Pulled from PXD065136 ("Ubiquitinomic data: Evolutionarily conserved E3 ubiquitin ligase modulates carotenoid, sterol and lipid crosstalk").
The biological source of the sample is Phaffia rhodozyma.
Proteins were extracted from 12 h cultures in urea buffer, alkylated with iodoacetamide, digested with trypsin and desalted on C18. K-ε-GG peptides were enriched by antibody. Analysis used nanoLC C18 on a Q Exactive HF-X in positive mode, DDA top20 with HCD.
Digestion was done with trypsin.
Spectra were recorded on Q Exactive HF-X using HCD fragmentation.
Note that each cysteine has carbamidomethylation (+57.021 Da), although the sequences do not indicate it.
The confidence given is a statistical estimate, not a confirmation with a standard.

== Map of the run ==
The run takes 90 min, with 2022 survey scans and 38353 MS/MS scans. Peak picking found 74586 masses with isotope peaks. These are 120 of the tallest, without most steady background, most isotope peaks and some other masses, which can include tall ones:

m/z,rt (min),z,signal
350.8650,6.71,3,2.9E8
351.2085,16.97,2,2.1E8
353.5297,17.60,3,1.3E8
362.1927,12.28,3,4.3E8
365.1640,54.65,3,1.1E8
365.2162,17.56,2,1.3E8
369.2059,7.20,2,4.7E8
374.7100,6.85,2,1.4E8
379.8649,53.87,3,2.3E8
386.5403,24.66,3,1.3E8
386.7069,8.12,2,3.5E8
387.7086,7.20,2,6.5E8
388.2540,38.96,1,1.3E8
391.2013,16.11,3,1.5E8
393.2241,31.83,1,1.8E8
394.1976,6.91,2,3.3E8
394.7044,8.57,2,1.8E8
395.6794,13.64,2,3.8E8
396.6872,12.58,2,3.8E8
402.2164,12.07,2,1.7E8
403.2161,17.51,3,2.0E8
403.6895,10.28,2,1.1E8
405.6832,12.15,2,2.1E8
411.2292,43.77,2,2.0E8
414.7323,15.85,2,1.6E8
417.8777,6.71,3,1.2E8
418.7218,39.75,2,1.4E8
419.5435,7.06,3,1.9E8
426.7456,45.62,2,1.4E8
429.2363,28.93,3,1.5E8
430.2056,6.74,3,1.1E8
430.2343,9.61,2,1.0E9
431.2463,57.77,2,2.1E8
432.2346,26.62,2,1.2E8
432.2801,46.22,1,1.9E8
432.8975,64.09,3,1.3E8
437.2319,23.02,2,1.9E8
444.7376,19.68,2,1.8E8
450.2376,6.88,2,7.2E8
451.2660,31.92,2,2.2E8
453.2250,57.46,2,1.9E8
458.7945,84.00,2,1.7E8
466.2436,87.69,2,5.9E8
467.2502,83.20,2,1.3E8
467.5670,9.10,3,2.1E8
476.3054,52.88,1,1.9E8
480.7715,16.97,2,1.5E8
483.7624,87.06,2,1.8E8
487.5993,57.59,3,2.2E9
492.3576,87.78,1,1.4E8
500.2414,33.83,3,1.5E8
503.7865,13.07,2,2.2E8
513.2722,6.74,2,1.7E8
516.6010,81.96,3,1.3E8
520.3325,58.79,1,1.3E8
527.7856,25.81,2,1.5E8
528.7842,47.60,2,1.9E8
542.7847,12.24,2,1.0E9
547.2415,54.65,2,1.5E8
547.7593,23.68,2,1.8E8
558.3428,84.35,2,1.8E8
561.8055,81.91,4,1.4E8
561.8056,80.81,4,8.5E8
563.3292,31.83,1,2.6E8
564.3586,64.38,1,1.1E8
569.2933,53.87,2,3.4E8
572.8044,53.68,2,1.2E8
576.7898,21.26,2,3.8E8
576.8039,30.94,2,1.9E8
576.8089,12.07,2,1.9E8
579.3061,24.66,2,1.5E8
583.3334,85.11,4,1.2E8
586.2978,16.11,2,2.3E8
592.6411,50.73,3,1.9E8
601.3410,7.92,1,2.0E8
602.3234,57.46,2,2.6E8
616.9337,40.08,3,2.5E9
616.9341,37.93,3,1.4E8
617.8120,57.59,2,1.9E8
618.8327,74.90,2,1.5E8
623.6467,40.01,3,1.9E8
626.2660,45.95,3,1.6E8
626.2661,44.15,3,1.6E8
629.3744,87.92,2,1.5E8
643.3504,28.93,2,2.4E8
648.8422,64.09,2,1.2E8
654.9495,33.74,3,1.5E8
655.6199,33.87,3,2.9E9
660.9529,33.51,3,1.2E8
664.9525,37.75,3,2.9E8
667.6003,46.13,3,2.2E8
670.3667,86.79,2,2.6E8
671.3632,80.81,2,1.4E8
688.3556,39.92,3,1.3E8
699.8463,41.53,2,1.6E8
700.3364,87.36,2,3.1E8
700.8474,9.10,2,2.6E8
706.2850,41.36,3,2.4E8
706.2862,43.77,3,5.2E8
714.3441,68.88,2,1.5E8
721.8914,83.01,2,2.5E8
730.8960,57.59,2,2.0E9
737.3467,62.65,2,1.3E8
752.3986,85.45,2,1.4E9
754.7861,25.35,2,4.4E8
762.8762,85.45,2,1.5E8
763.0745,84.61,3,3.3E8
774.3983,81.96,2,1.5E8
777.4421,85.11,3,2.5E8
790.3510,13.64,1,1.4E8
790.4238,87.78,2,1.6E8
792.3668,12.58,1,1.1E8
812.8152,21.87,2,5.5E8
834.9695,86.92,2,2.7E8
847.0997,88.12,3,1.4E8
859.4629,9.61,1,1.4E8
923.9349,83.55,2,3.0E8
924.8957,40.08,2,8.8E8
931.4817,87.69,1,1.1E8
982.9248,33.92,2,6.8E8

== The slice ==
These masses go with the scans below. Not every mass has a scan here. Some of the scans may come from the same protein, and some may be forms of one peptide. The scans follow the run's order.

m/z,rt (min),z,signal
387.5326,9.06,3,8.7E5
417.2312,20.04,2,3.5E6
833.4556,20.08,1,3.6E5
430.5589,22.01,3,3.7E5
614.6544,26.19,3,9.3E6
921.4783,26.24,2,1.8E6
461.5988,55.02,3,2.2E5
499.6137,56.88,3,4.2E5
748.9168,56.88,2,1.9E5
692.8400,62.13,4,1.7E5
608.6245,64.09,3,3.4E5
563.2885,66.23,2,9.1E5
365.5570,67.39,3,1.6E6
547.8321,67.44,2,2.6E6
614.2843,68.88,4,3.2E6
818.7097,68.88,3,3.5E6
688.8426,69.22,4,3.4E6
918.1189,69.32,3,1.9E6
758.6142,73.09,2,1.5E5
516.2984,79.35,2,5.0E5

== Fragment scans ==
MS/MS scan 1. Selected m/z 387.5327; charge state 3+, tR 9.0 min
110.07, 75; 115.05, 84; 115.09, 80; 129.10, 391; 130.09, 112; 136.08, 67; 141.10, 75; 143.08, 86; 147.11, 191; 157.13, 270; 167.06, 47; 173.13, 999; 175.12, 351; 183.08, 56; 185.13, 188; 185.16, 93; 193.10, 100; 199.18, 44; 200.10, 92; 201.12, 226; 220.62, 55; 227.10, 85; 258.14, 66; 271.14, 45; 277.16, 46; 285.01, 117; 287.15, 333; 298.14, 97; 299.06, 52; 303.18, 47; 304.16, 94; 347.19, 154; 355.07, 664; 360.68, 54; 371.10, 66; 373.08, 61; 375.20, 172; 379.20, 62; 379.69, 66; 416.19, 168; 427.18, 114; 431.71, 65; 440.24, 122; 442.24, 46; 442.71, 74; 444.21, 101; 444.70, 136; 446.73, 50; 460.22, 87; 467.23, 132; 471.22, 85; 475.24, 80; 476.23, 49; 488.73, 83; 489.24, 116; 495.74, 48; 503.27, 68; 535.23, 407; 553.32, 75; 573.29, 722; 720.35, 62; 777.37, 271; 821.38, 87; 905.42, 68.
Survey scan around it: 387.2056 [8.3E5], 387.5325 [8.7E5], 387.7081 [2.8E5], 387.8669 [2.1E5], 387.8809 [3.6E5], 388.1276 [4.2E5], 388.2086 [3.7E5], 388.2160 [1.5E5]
Peptide candidates:
1. LAAQK[GG]CAER, probability 99%
Peak annotations:
m/z 157.13: a2
m/z 175.12: y1
m/z 185.13: b2
m/z 271.14: int AAQ
m/z 304.16: y2
m/z 375.20: y3
m/z 442.24: int AQK[GG]
m/z 444.21: y6-H2O 2+
m/z 444.70: y6-NH3 2+
m/z 488.73: y7 2+
m/z 535.23: y4
m/z 777.37: y5
m/z 905.42: y6

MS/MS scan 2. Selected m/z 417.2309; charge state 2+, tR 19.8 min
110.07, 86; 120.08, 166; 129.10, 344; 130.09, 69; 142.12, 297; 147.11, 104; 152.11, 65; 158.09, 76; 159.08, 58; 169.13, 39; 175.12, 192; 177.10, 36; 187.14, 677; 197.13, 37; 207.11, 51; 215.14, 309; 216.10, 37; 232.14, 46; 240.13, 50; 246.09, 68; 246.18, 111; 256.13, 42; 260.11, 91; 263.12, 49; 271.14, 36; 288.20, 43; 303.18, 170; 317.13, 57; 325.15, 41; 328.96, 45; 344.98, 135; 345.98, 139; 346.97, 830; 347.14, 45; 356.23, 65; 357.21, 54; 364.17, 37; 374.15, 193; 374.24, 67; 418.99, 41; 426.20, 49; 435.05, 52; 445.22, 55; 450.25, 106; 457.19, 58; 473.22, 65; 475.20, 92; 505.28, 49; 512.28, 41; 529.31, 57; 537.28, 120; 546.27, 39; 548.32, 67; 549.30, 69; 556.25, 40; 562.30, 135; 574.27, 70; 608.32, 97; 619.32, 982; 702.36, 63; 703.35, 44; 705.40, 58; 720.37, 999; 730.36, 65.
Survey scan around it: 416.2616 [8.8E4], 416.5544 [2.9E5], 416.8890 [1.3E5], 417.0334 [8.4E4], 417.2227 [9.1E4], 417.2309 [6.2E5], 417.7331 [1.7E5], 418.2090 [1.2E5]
Peptide candidates:
1. ITGGMQVK, probability 99%
Peak annotations:
m/z 129.10: y1-H2O
m/z 130.09: y1-NH3
m/z 147.11: y1
m/z 159.08: int TG
m/z 187.14: a2
m/z 197.13: b2-H2O
m/z 215.14: b2
m/z 216.10: int TGG
m/z 246.09: int GGM
m/z 246.18: y2
m/z 260.11: int MQ
m/z 317.13: int GMQ
m/z 347.14: int TGGM
m/z 356.23: y3-H2O
m/z 357.21: y3-NH3
m/z 374.15: int GGMQ
m/z 374.24: y3
m/z 505.28: y4
m/z 562.30: y5
m/z 619.32: y6
m/z 702.36: y7-H2O
m/z 703.35: y7-NH3
m/z 720.37: y7

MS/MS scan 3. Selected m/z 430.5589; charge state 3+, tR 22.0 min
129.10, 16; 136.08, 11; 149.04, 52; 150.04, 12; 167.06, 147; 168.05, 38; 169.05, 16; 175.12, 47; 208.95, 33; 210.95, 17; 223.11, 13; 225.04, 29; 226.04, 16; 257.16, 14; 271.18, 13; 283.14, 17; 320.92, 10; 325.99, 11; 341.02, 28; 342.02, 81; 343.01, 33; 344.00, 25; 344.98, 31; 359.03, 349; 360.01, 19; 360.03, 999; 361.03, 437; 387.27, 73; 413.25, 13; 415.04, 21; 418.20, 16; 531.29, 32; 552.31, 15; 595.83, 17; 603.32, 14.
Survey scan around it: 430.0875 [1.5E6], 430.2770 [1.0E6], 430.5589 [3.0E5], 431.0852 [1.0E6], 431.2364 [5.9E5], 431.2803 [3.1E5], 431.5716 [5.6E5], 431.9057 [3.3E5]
Peptide candidates:
1. ITGGMQVK[GG]ADR, probability 60%
Peak annotations:
m/z 175.12: y1
m/z 603.32: y4

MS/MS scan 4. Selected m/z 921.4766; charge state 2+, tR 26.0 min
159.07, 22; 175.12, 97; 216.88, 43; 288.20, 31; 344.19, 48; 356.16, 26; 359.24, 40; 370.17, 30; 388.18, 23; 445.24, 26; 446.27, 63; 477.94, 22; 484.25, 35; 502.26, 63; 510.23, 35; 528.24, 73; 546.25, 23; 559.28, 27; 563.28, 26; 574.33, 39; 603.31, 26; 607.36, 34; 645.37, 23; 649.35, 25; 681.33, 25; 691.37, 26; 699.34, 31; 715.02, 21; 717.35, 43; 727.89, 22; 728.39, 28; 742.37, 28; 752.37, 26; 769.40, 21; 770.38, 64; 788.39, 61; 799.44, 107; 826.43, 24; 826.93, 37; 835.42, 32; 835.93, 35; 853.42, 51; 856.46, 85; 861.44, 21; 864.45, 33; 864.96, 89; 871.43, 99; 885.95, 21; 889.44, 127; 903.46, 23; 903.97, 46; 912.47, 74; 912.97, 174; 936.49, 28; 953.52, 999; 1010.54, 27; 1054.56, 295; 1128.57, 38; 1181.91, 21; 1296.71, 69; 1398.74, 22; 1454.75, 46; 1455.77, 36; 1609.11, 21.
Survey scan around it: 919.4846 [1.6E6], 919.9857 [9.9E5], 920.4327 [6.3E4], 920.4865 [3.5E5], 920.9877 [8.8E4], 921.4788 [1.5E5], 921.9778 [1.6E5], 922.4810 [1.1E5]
Peptide candidates:
1. ATGGTGTK[GG]TPGPGAQSALR, probability 99%
Peak annotations:
m/z 175.12: y1
m/z 288.20: y2
m/z 344.19: int TK[GG]
m/z 359.24: y3
m/z 370.17: b5-H2O
m/z 388.18: b5
m/z 445.24: int TK[GG]T
m/z 446.27: y4
m/z 502.26: int TGTK[GG]
m/z 528.24: b7-H2O
m/z 546.25: b7
m/z 574.33: y5
m/z 645.37: y6
m/z 727.89: y14 2+
m/z 728.39: y14 2+ isotope
m/z 769.40: y15-H2O 2+
m/z 770.38: b8-H2O
m/z 788.39: b8
m/z 799.44: y8
m/z 826.43: y17-H2O 2+
m/z 826.93: y17-NH3 2+
m/z 856.46: y9
m/z 861.44: a9
m/z 871.43: b9-H2O
m/z 885.95: y18 2+
m/z 889.44: b9
m/z 912.47: prec-H2O 2+
m/z 912.97: prec-NH3 2+
m/z 936.49: y10-NH3
m/z 953.52: y10
m/z 1054.56: y11
m/z 1296.71: y12

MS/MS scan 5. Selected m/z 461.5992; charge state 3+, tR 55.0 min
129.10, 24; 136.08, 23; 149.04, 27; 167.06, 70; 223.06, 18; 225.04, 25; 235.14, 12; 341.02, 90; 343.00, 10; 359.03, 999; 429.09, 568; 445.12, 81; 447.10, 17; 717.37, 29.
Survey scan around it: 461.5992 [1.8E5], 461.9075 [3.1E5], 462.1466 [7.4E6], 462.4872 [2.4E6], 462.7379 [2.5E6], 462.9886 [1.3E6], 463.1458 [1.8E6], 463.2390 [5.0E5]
Peptide candidates:
1. CKEIGITALHIK, probability 60%
Peak annotations:
m/z 129.10: y1-H2O

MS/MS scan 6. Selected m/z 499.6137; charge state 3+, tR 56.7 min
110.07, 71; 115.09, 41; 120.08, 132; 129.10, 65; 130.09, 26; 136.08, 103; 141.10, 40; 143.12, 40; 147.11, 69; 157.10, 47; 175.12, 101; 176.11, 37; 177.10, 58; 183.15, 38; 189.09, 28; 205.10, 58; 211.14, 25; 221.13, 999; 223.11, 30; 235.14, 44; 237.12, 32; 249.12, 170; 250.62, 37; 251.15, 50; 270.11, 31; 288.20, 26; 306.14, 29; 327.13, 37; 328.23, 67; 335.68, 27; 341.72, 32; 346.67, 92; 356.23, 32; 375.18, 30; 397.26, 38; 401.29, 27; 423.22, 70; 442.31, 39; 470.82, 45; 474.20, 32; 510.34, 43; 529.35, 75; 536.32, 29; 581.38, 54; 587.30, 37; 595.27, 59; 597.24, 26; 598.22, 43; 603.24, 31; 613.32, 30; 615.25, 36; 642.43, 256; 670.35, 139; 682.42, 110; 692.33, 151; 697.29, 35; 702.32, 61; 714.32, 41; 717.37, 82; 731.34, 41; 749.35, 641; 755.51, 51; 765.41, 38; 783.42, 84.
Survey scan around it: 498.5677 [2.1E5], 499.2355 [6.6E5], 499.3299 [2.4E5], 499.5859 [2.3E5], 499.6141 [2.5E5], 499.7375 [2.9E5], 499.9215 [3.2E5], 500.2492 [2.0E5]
Peptide candidates:
1. CK[GG]EIGITALHIK, probability 90%
Peak annotations:
m/z 110.07: imm(H)
m/z 129.10: y1-H2O
m/z 130.09: y1-NH3
m/z 147.11: y1
m/z 341.72: y6 2+
m/z 375.18: a2
m/z 397.26: y3
m/z 510.34: y4
m/z 581.38: y5
m/z 682.42: y6
m/z 702.32: b5
Probable co-eluting peptide: TFGPGDFEK (2+, m/z 499.24): b2 249.12, b3 306.14, y3 423.22, y5 595.27, y6 692.33, y7 749.35

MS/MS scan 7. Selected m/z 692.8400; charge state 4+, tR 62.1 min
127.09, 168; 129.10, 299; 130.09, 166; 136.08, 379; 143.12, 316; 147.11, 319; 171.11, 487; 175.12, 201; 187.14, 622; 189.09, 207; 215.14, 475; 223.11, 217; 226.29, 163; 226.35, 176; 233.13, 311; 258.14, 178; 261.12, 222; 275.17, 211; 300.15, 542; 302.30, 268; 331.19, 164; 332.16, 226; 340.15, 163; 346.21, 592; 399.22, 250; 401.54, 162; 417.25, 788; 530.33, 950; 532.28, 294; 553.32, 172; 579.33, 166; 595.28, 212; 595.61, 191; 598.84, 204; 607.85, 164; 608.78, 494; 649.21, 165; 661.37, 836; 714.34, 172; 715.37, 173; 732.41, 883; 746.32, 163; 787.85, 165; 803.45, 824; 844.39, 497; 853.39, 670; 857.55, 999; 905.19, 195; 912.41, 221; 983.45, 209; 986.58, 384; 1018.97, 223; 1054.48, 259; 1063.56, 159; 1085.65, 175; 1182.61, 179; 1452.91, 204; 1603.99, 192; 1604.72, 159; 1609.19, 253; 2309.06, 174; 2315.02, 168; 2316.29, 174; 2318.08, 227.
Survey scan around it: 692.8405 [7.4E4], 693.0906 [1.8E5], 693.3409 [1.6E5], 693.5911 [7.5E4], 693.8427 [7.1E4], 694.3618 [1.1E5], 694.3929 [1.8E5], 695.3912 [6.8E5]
Peptide candidates:
1. ITGGM[Oxidation]QVK[GG]ADRDESSPYAAMLAAQK, probability 90%
Peak annotations:
m/z 129.10: y1-H2O
m/z 130.09: y1-NH3
m/z 136.08: imm(Y)
m/z 147.11: y1
m/z 187.14: a2
m/z 215.14: b2
m/z 233.13: int PY-CO
m/z 258.14: y2-NH3
m/z 261.12: int PY
m/z 275.17: y2
m/z 331.19: y6 2+
m/z 332.16: int PYA
m/z 346.21: y3
m/z 417.25: y4
m/z 530.33: y5
m/z 532.28: y10 2+
m/z 661.37: y6
m/z 715.37: y7-NH3
m/z 732.41: y7
m/z 803.45: y8
m/z 844.39: b15-H2O 2+
m/z 853.39: b15 2+
m/z 983.45: b17 2+
m/z 1018.97: b18 2+
m/z 1054.48: b19 2+
m/z 1063.56: y10

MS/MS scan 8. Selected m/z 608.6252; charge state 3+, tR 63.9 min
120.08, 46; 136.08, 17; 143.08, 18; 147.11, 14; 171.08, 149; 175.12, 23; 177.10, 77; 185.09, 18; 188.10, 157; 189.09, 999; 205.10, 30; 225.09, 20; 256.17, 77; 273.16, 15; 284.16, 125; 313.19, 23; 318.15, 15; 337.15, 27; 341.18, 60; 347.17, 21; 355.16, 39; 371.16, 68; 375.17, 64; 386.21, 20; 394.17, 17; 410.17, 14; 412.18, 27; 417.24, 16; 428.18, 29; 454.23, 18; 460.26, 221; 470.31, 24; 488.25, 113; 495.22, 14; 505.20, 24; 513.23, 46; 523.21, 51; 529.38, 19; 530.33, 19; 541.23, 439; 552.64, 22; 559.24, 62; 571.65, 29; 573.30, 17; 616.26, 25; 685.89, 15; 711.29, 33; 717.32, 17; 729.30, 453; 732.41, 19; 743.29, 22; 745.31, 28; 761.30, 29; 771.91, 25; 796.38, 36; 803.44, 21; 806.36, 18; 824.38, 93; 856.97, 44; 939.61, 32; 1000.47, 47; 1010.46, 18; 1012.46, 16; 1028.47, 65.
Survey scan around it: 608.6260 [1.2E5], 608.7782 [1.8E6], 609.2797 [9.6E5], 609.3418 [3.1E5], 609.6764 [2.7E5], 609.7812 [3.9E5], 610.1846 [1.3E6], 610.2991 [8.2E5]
Relative to scan 7, the neutral mass is about 944.48 Da lighter. Recurring here: scan 7's y1, y4, y5, y7 and y8.
Peptide candidates:
1. ADRDESSPYAAMLAAQK, probability 90%
Peak annotations:
m/z 136.08: imm(Y)
m/z 147.11: y1
m/z 417.24: y4
m/z 530.33: y5
m/z 732.41: y7
m/z 743.29: b7-H2O
m/z 761.30: b7
m/z 803.44: y8

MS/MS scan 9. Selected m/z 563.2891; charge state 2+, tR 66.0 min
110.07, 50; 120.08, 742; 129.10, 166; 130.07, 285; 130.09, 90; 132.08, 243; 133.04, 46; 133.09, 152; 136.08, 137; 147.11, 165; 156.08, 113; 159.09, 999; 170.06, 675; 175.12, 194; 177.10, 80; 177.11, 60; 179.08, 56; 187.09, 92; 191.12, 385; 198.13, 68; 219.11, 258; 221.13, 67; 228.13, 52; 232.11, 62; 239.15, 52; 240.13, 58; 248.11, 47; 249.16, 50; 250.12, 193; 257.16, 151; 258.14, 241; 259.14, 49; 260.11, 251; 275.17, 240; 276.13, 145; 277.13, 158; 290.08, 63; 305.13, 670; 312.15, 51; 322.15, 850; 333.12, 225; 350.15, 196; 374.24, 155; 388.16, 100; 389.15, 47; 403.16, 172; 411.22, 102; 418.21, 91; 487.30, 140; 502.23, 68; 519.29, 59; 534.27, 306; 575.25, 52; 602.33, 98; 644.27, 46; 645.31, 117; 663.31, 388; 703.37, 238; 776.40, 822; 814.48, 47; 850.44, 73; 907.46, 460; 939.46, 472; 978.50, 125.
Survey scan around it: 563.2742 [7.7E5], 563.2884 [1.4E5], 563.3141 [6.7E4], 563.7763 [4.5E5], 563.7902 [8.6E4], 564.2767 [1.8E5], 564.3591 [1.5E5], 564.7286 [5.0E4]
Peptide candidates: unknown
A peptide near this m/z would explain some peaks: WYLECVQK (2+, m/z 563.27): y1 147.11, y2 275.17, b2 350.15, y3 374.24, y4 534.27, y5 663.31, y6 776.40, y7 939.46

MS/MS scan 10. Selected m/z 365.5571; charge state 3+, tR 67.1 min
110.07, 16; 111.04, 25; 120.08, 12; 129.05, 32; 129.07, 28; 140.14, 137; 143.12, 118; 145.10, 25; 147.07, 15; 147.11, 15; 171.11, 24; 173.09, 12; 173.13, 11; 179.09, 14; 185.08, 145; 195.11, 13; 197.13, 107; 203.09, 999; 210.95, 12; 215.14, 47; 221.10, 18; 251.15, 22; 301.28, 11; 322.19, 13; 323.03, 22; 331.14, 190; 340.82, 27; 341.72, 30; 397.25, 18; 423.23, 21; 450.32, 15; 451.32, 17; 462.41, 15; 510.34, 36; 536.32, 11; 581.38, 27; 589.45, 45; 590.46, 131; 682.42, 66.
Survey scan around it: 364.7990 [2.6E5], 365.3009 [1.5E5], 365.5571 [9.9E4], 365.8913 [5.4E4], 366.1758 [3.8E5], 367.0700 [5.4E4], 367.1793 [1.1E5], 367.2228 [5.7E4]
Against scan 6, the neutral mass is about 402.17 Da lighter. Shared peaks include scan 6's y1, y3, y4, y5, y6 and y6 2+.
Peptide candidates:
1. EIGITALHIK, probability 90%
Peak annotations:
m/z 110.07: imm(H)
m/z 147.11: y1
m/z 215.14: a2
m/z 341.72: y6 2+
m/z 397.25: y3
m/z 510.34: y4
m/z 581.38: y5
m/z 682.42: y6

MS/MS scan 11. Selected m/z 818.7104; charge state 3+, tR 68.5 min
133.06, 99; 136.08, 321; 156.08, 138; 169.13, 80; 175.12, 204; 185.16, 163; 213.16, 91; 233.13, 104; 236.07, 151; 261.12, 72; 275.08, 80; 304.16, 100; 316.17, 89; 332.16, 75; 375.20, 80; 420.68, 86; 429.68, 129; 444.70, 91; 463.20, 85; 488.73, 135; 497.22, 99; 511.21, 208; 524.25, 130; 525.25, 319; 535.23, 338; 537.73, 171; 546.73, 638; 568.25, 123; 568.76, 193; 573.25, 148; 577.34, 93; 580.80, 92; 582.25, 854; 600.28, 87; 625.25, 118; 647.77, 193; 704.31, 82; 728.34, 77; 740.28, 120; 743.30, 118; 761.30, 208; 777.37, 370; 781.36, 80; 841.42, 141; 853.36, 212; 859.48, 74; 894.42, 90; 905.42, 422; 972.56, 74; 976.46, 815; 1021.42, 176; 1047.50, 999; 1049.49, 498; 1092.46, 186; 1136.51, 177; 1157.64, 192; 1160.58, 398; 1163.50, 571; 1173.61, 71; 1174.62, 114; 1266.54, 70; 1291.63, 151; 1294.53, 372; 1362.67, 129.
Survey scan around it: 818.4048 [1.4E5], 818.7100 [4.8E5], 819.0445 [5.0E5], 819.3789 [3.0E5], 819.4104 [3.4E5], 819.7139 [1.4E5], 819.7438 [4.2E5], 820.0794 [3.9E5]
Compared with scan 1, this peptide measures about 1293.53 Da heavier. Shared peaks include that scan's y1, y2, y3, y4, y5, y6 and y7 2+.
Peptide candidates:
1. ADRDESSPYAAMLAAQK[GG]CAER, probability 99%
Peak annotations:
m/z 136.08: imm(Y)
m/z 175.12: y1
m/z 233.13: int PY-CO
m/z 261.12: int PY
m/z 304.16: y2
m/z 316.17: int AML
m/z 332.16: int PYA
m/z 375.20: y3
m/z 420.68: b8-H2O 2+
m/z 429.68: b8 2+
m/z 444.70: y6-NH3 2+
m/z 488.73: y7 2+
m/z 511.21: b9 2+
m/z 524.25: y8 2+
m/z 535.23: y4
m/z 537.73: b10-H2O 2+
m/z 546.73: b10 2+
m/z 573.25: b11-H2O 2+
m/z 580.80: y9 2+
m/z 582.25: b11 2+
m/z 647.77: b12 2+
m/z 704.31: b13 2+
m/z 743.30: b7-H2O
m/z 761.30: b7
m/z 777.37: y5
m/z 905.42: y6
m/z 976.46: y7
m/z 1021.42: b9
m/z 1047.50: y8
m/z 1092.46: b10
m/z 1160.58: y9
m/z 1163.50: b11
m/z 1266.54: a12
m/z 1291.63: y10
m/z 1294.53: b12
m/z 1362.67: y11

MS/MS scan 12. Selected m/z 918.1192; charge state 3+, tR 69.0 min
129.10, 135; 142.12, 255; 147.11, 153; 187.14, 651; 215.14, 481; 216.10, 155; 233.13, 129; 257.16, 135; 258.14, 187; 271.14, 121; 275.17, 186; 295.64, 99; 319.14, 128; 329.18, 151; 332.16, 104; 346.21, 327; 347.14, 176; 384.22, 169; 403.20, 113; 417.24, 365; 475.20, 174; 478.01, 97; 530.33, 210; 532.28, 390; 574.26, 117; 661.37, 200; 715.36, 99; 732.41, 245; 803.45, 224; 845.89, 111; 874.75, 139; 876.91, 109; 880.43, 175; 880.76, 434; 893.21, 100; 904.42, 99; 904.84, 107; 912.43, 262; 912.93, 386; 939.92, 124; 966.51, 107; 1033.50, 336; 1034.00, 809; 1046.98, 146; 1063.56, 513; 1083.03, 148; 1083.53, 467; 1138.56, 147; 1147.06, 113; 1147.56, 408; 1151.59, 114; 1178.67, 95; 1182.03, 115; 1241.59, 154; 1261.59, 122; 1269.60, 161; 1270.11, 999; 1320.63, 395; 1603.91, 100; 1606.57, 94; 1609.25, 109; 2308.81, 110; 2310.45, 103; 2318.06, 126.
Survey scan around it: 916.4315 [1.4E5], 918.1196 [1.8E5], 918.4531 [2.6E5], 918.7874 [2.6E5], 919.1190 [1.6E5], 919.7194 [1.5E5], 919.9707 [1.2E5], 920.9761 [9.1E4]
Against scan 7, the neutral mass is about 16.00 Da lighter. Shared peaks include scan 7's y3, y4, y5, y6, y7, y8, y10 and y10 2+.
Peptide candidates:
1. ITGGMQVK[GG]ADRDESSPYAAMLAAQK, probability 99%
Peak annotations:
m/z 129.10: y1-H2O
m/z 147.11: y1
m/z 187.14: a2
m/z 215.14: b2
m/z 216.10: int TGG
m/z 257.16: y2-H2O
m/z 258.14: y2-NH3
m/z 271.14: int AAQ
m/z 275.17: y2
m/z 329.18: b4
m/z 332.16: int PYA
m/z 346.21: y3
m/z 347.14: int TGGM
m/z 384.22: int LAAQ
m/z 403.20: int PYAA
m/z 417.24: y4
m/z 530.33: y5
m/z 532.28: y10 2+
m/z 661.37: y6
m/z 732.41: y7
m/z 803.45: y8
m/z 876.91: y16 2+
m/z 912.43: y17 2+
m/z 912.93: y17 2+ isotope
m/z 966.51: y9
m/z 1033.50: y18 2+
m/z 1034.00: y18 2+ isotope
m/z 1063.56: y10
m/z 1083.03: y19 2+
m/z 1138.56: y20-NH3 2+
m/z 1147.06: y20 2+
m/z 1269.60: y23 2+

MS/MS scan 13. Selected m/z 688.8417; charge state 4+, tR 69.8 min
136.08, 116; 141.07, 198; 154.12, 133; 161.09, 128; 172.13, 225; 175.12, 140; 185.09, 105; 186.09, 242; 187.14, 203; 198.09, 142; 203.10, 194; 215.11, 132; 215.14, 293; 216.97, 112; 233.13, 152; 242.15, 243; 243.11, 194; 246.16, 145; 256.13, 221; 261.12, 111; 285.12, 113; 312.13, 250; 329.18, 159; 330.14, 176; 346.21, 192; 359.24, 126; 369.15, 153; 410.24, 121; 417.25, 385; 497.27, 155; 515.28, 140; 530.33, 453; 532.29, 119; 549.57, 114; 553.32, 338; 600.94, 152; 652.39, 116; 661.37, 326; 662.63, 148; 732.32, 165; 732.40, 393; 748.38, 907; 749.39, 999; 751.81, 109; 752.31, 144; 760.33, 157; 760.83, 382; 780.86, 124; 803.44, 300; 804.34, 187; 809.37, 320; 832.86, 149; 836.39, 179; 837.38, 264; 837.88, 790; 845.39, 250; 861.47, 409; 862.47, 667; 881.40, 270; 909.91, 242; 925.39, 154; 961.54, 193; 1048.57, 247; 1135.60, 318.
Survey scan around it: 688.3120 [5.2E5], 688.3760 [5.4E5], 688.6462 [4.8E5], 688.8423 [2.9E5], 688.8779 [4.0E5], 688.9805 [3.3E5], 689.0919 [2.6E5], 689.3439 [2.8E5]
The same neutral mass as scan 12, in a different charge state. Shared peaks include that scan's b4, y3, y4, y5, y6, y7, y8 and y10 2+.
Peptide candidates:
1. ITGGMQVK[GG]ADRDESSPYAAMLAAQK, probability 90%
Peak annotations:
m/z 136.08: imm(Y)
m/z 187.14: a2
m/z 215.14: b2
m/z 329.18: b4
m/z 346.21: y3
m/z 417.25: y4
m/z 530.33: y5
m/z 532.29: y10 2+
m/z 661.37: y6
m/z 732.40: y7
m/z 803.44: y8
m/z 836.39: b15-H2O 2+
m/z 845.39: b15 2+
Probable co-eluting peptide: GALSSVLPSVSSGSK (2+, m/z 688.38): b3 242.15, b6 515.28, y8 748.38, y9 861.47

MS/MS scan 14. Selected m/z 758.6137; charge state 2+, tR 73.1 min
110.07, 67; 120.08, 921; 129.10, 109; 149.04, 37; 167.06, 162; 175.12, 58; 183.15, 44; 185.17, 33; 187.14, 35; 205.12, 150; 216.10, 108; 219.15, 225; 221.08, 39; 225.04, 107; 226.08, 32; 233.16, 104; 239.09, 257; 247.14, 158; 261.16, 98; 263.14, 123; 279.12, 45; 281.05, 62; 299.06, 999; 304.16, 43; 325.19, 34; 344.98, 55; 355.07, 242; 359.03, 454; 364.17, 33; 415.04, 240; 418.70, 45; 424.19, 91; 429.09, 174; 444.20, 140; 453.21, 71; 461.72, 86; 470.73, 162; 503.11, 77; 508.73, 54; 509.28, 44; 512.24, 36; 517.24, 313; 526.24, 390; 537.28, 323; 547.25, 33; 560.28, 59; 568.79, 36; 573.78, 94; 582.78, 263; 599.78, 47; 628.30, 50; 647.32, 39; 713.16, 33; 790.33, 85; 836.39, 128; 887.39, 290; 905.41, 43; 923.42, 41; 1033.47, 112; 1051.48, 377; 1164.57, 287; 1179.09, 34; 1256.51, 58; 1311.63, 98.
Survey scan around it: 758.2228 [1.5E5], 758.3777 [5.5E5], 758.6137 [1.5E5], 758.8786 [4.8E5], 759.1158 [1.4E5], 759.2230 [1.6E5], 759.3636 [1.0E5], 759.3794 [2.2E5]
Peptide candidates: no reliable match

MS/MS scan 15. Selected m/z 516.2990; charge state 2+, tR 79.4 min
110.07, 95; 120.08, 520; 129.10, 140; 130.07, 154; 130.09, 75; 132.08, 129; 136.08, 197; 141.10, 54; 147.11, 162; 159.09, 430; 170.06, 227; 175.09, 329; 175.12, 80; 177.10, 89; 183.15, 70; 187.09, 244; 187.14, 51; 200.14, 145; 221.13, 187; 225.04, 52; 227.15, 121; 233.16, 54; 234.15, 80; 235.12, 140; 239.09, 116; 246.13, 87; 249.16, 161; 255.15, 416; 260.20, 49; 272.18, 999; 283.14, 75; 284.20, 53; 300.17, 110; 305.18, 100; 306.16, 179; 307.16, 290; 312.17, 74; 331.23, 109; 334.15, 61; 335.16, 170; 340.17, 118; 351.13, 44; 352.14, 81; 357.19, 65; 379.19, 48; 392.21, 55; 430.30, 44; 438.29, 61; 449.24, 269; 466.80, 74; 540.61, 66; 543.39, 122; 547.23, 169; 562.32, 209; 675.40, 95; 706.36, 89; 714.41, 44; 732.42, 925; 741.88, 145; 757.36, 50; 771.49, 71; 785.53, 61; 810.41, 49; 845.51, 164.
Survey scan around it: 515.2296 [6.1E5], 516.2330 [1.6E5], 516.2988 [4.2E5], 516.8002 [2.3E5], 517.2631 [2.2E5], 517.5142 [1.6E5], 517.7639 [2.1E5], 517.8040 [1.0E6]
Peptide candidates:
1. WIGLLGSASK, probability 99%
Peak annotations:
m/z 129.10: y1-H2O
m/z 130.09: y1-NH3
m/z 147.11: y1
m/z 159.09: imm(W)
m/z 234.15: y2
m/z 272.18: a2
m/z 284.20: int IGL
m/z 300.17: b2
m/z 305.18: y3
m/z 357.19: b3
m/z 392.21: y4
m/z 449.24: y5
m/z 562.32: y6
m/z 675.40: y7
m/z 714.41: y8-H2O
m/z 732.42: y8
m/z 845.51: y9

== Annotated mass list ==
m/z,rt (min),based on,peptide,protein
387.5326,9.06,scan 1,LAAQK[GG]CAER,40s ribosomal protein s14 (A0A0F7SJD1)
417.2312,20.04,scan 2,ITGGMQVK,40s ribosomal protein s14 (A0A0F7SJD1)
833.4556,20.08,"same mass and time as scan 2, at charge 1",ITGGMQVK,40s ribosomal protein s14 (A0A0F7SJD1)
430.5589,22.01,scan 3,ITGGMQVK[GG]ADR (uncertain),"40s ribosomal protein s14 (A0A0F7SJD1), if the peptide is right"
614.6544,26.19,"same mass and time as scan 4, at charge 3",ATGGTGTK[GG]TPGPGAQSALR,40s ribosomal protein s14 (A0A0F7SJD1)
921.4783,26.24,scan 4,ATGGTGTK[GG]TPGPGAQSALR,40s ribosomal protein s14 (A0A0F7SJD1)
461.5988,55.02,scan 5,CKEIGITALHIK (uncertain),"40s ribosomal protein s14 (A0A0F7SJD1), if the peptide is right"
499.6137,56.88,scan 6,CK[GG]EIGITALHIK,40s ribosomal protein s14 (A0A0F7SJD1)
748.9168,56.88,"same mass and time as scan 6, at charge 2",CK[GG]EIGITALHIK,40s ribosomal protein s14 (A0A0F7SJD1)
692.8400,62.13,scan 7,ITGGM[Oxidation]QVK[GG]ADRDESSPYAAMLAAQK,40s ribosomal protein s14 (A0A0F7SJD1)
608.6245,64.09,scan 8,ADRDESSPYAAMLAAQK,40s ribosomal protein s14 (A0A0F7SJD1)
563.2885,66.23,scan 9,unassigned,-
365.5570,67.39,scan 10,EIGITALHIK,40s ribosomal protein s14 (A0A0F7SJD1)
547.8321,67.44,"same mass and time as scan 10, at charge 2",EIGITALHIK,40s ribosomal protein s14 (A0A0F7SJD1)
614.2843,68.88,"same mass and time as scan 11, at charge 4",ADRDESSPYAAMLAAQK[GG]CAER,40s ribosomal protein s14 (A0A0F7SJD1)
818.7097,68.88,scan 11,ADRDESSPYAAMLAAQK[GG]CAER,40s ribosomal protein s14 (A0A0F7SJD1)
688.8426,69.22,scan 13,ITGGMQVK[GG]ADRDESSPYAAMLAAQK,40s ribosomal protein s14 (A0A0F7SJD1)
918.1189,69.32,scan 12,ITGGMQVK[GG]ADRDESSPYAAMLAAQK,40s ribosomal protein s14 (A0A0F7SJD1)
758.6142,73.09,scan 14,unassigned,-
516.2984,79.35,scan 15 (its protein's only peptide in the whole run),WIGLLGSASK,HTH CenpB-type DNA-binding domain (A0A0F7STN0) (rests on one peptide)

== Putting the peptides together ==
- Scans 1, 2, 4, 6, 7, 8, 10, 11, 12 and 13: 8 peptides of 40s ribosomal protein s14 (A0A0F7SJD1, Phaffia rhodozyma). These scans cover residues 66-106 and 109-127 of its 161 residues. Scans 3 and 5 may belong here too.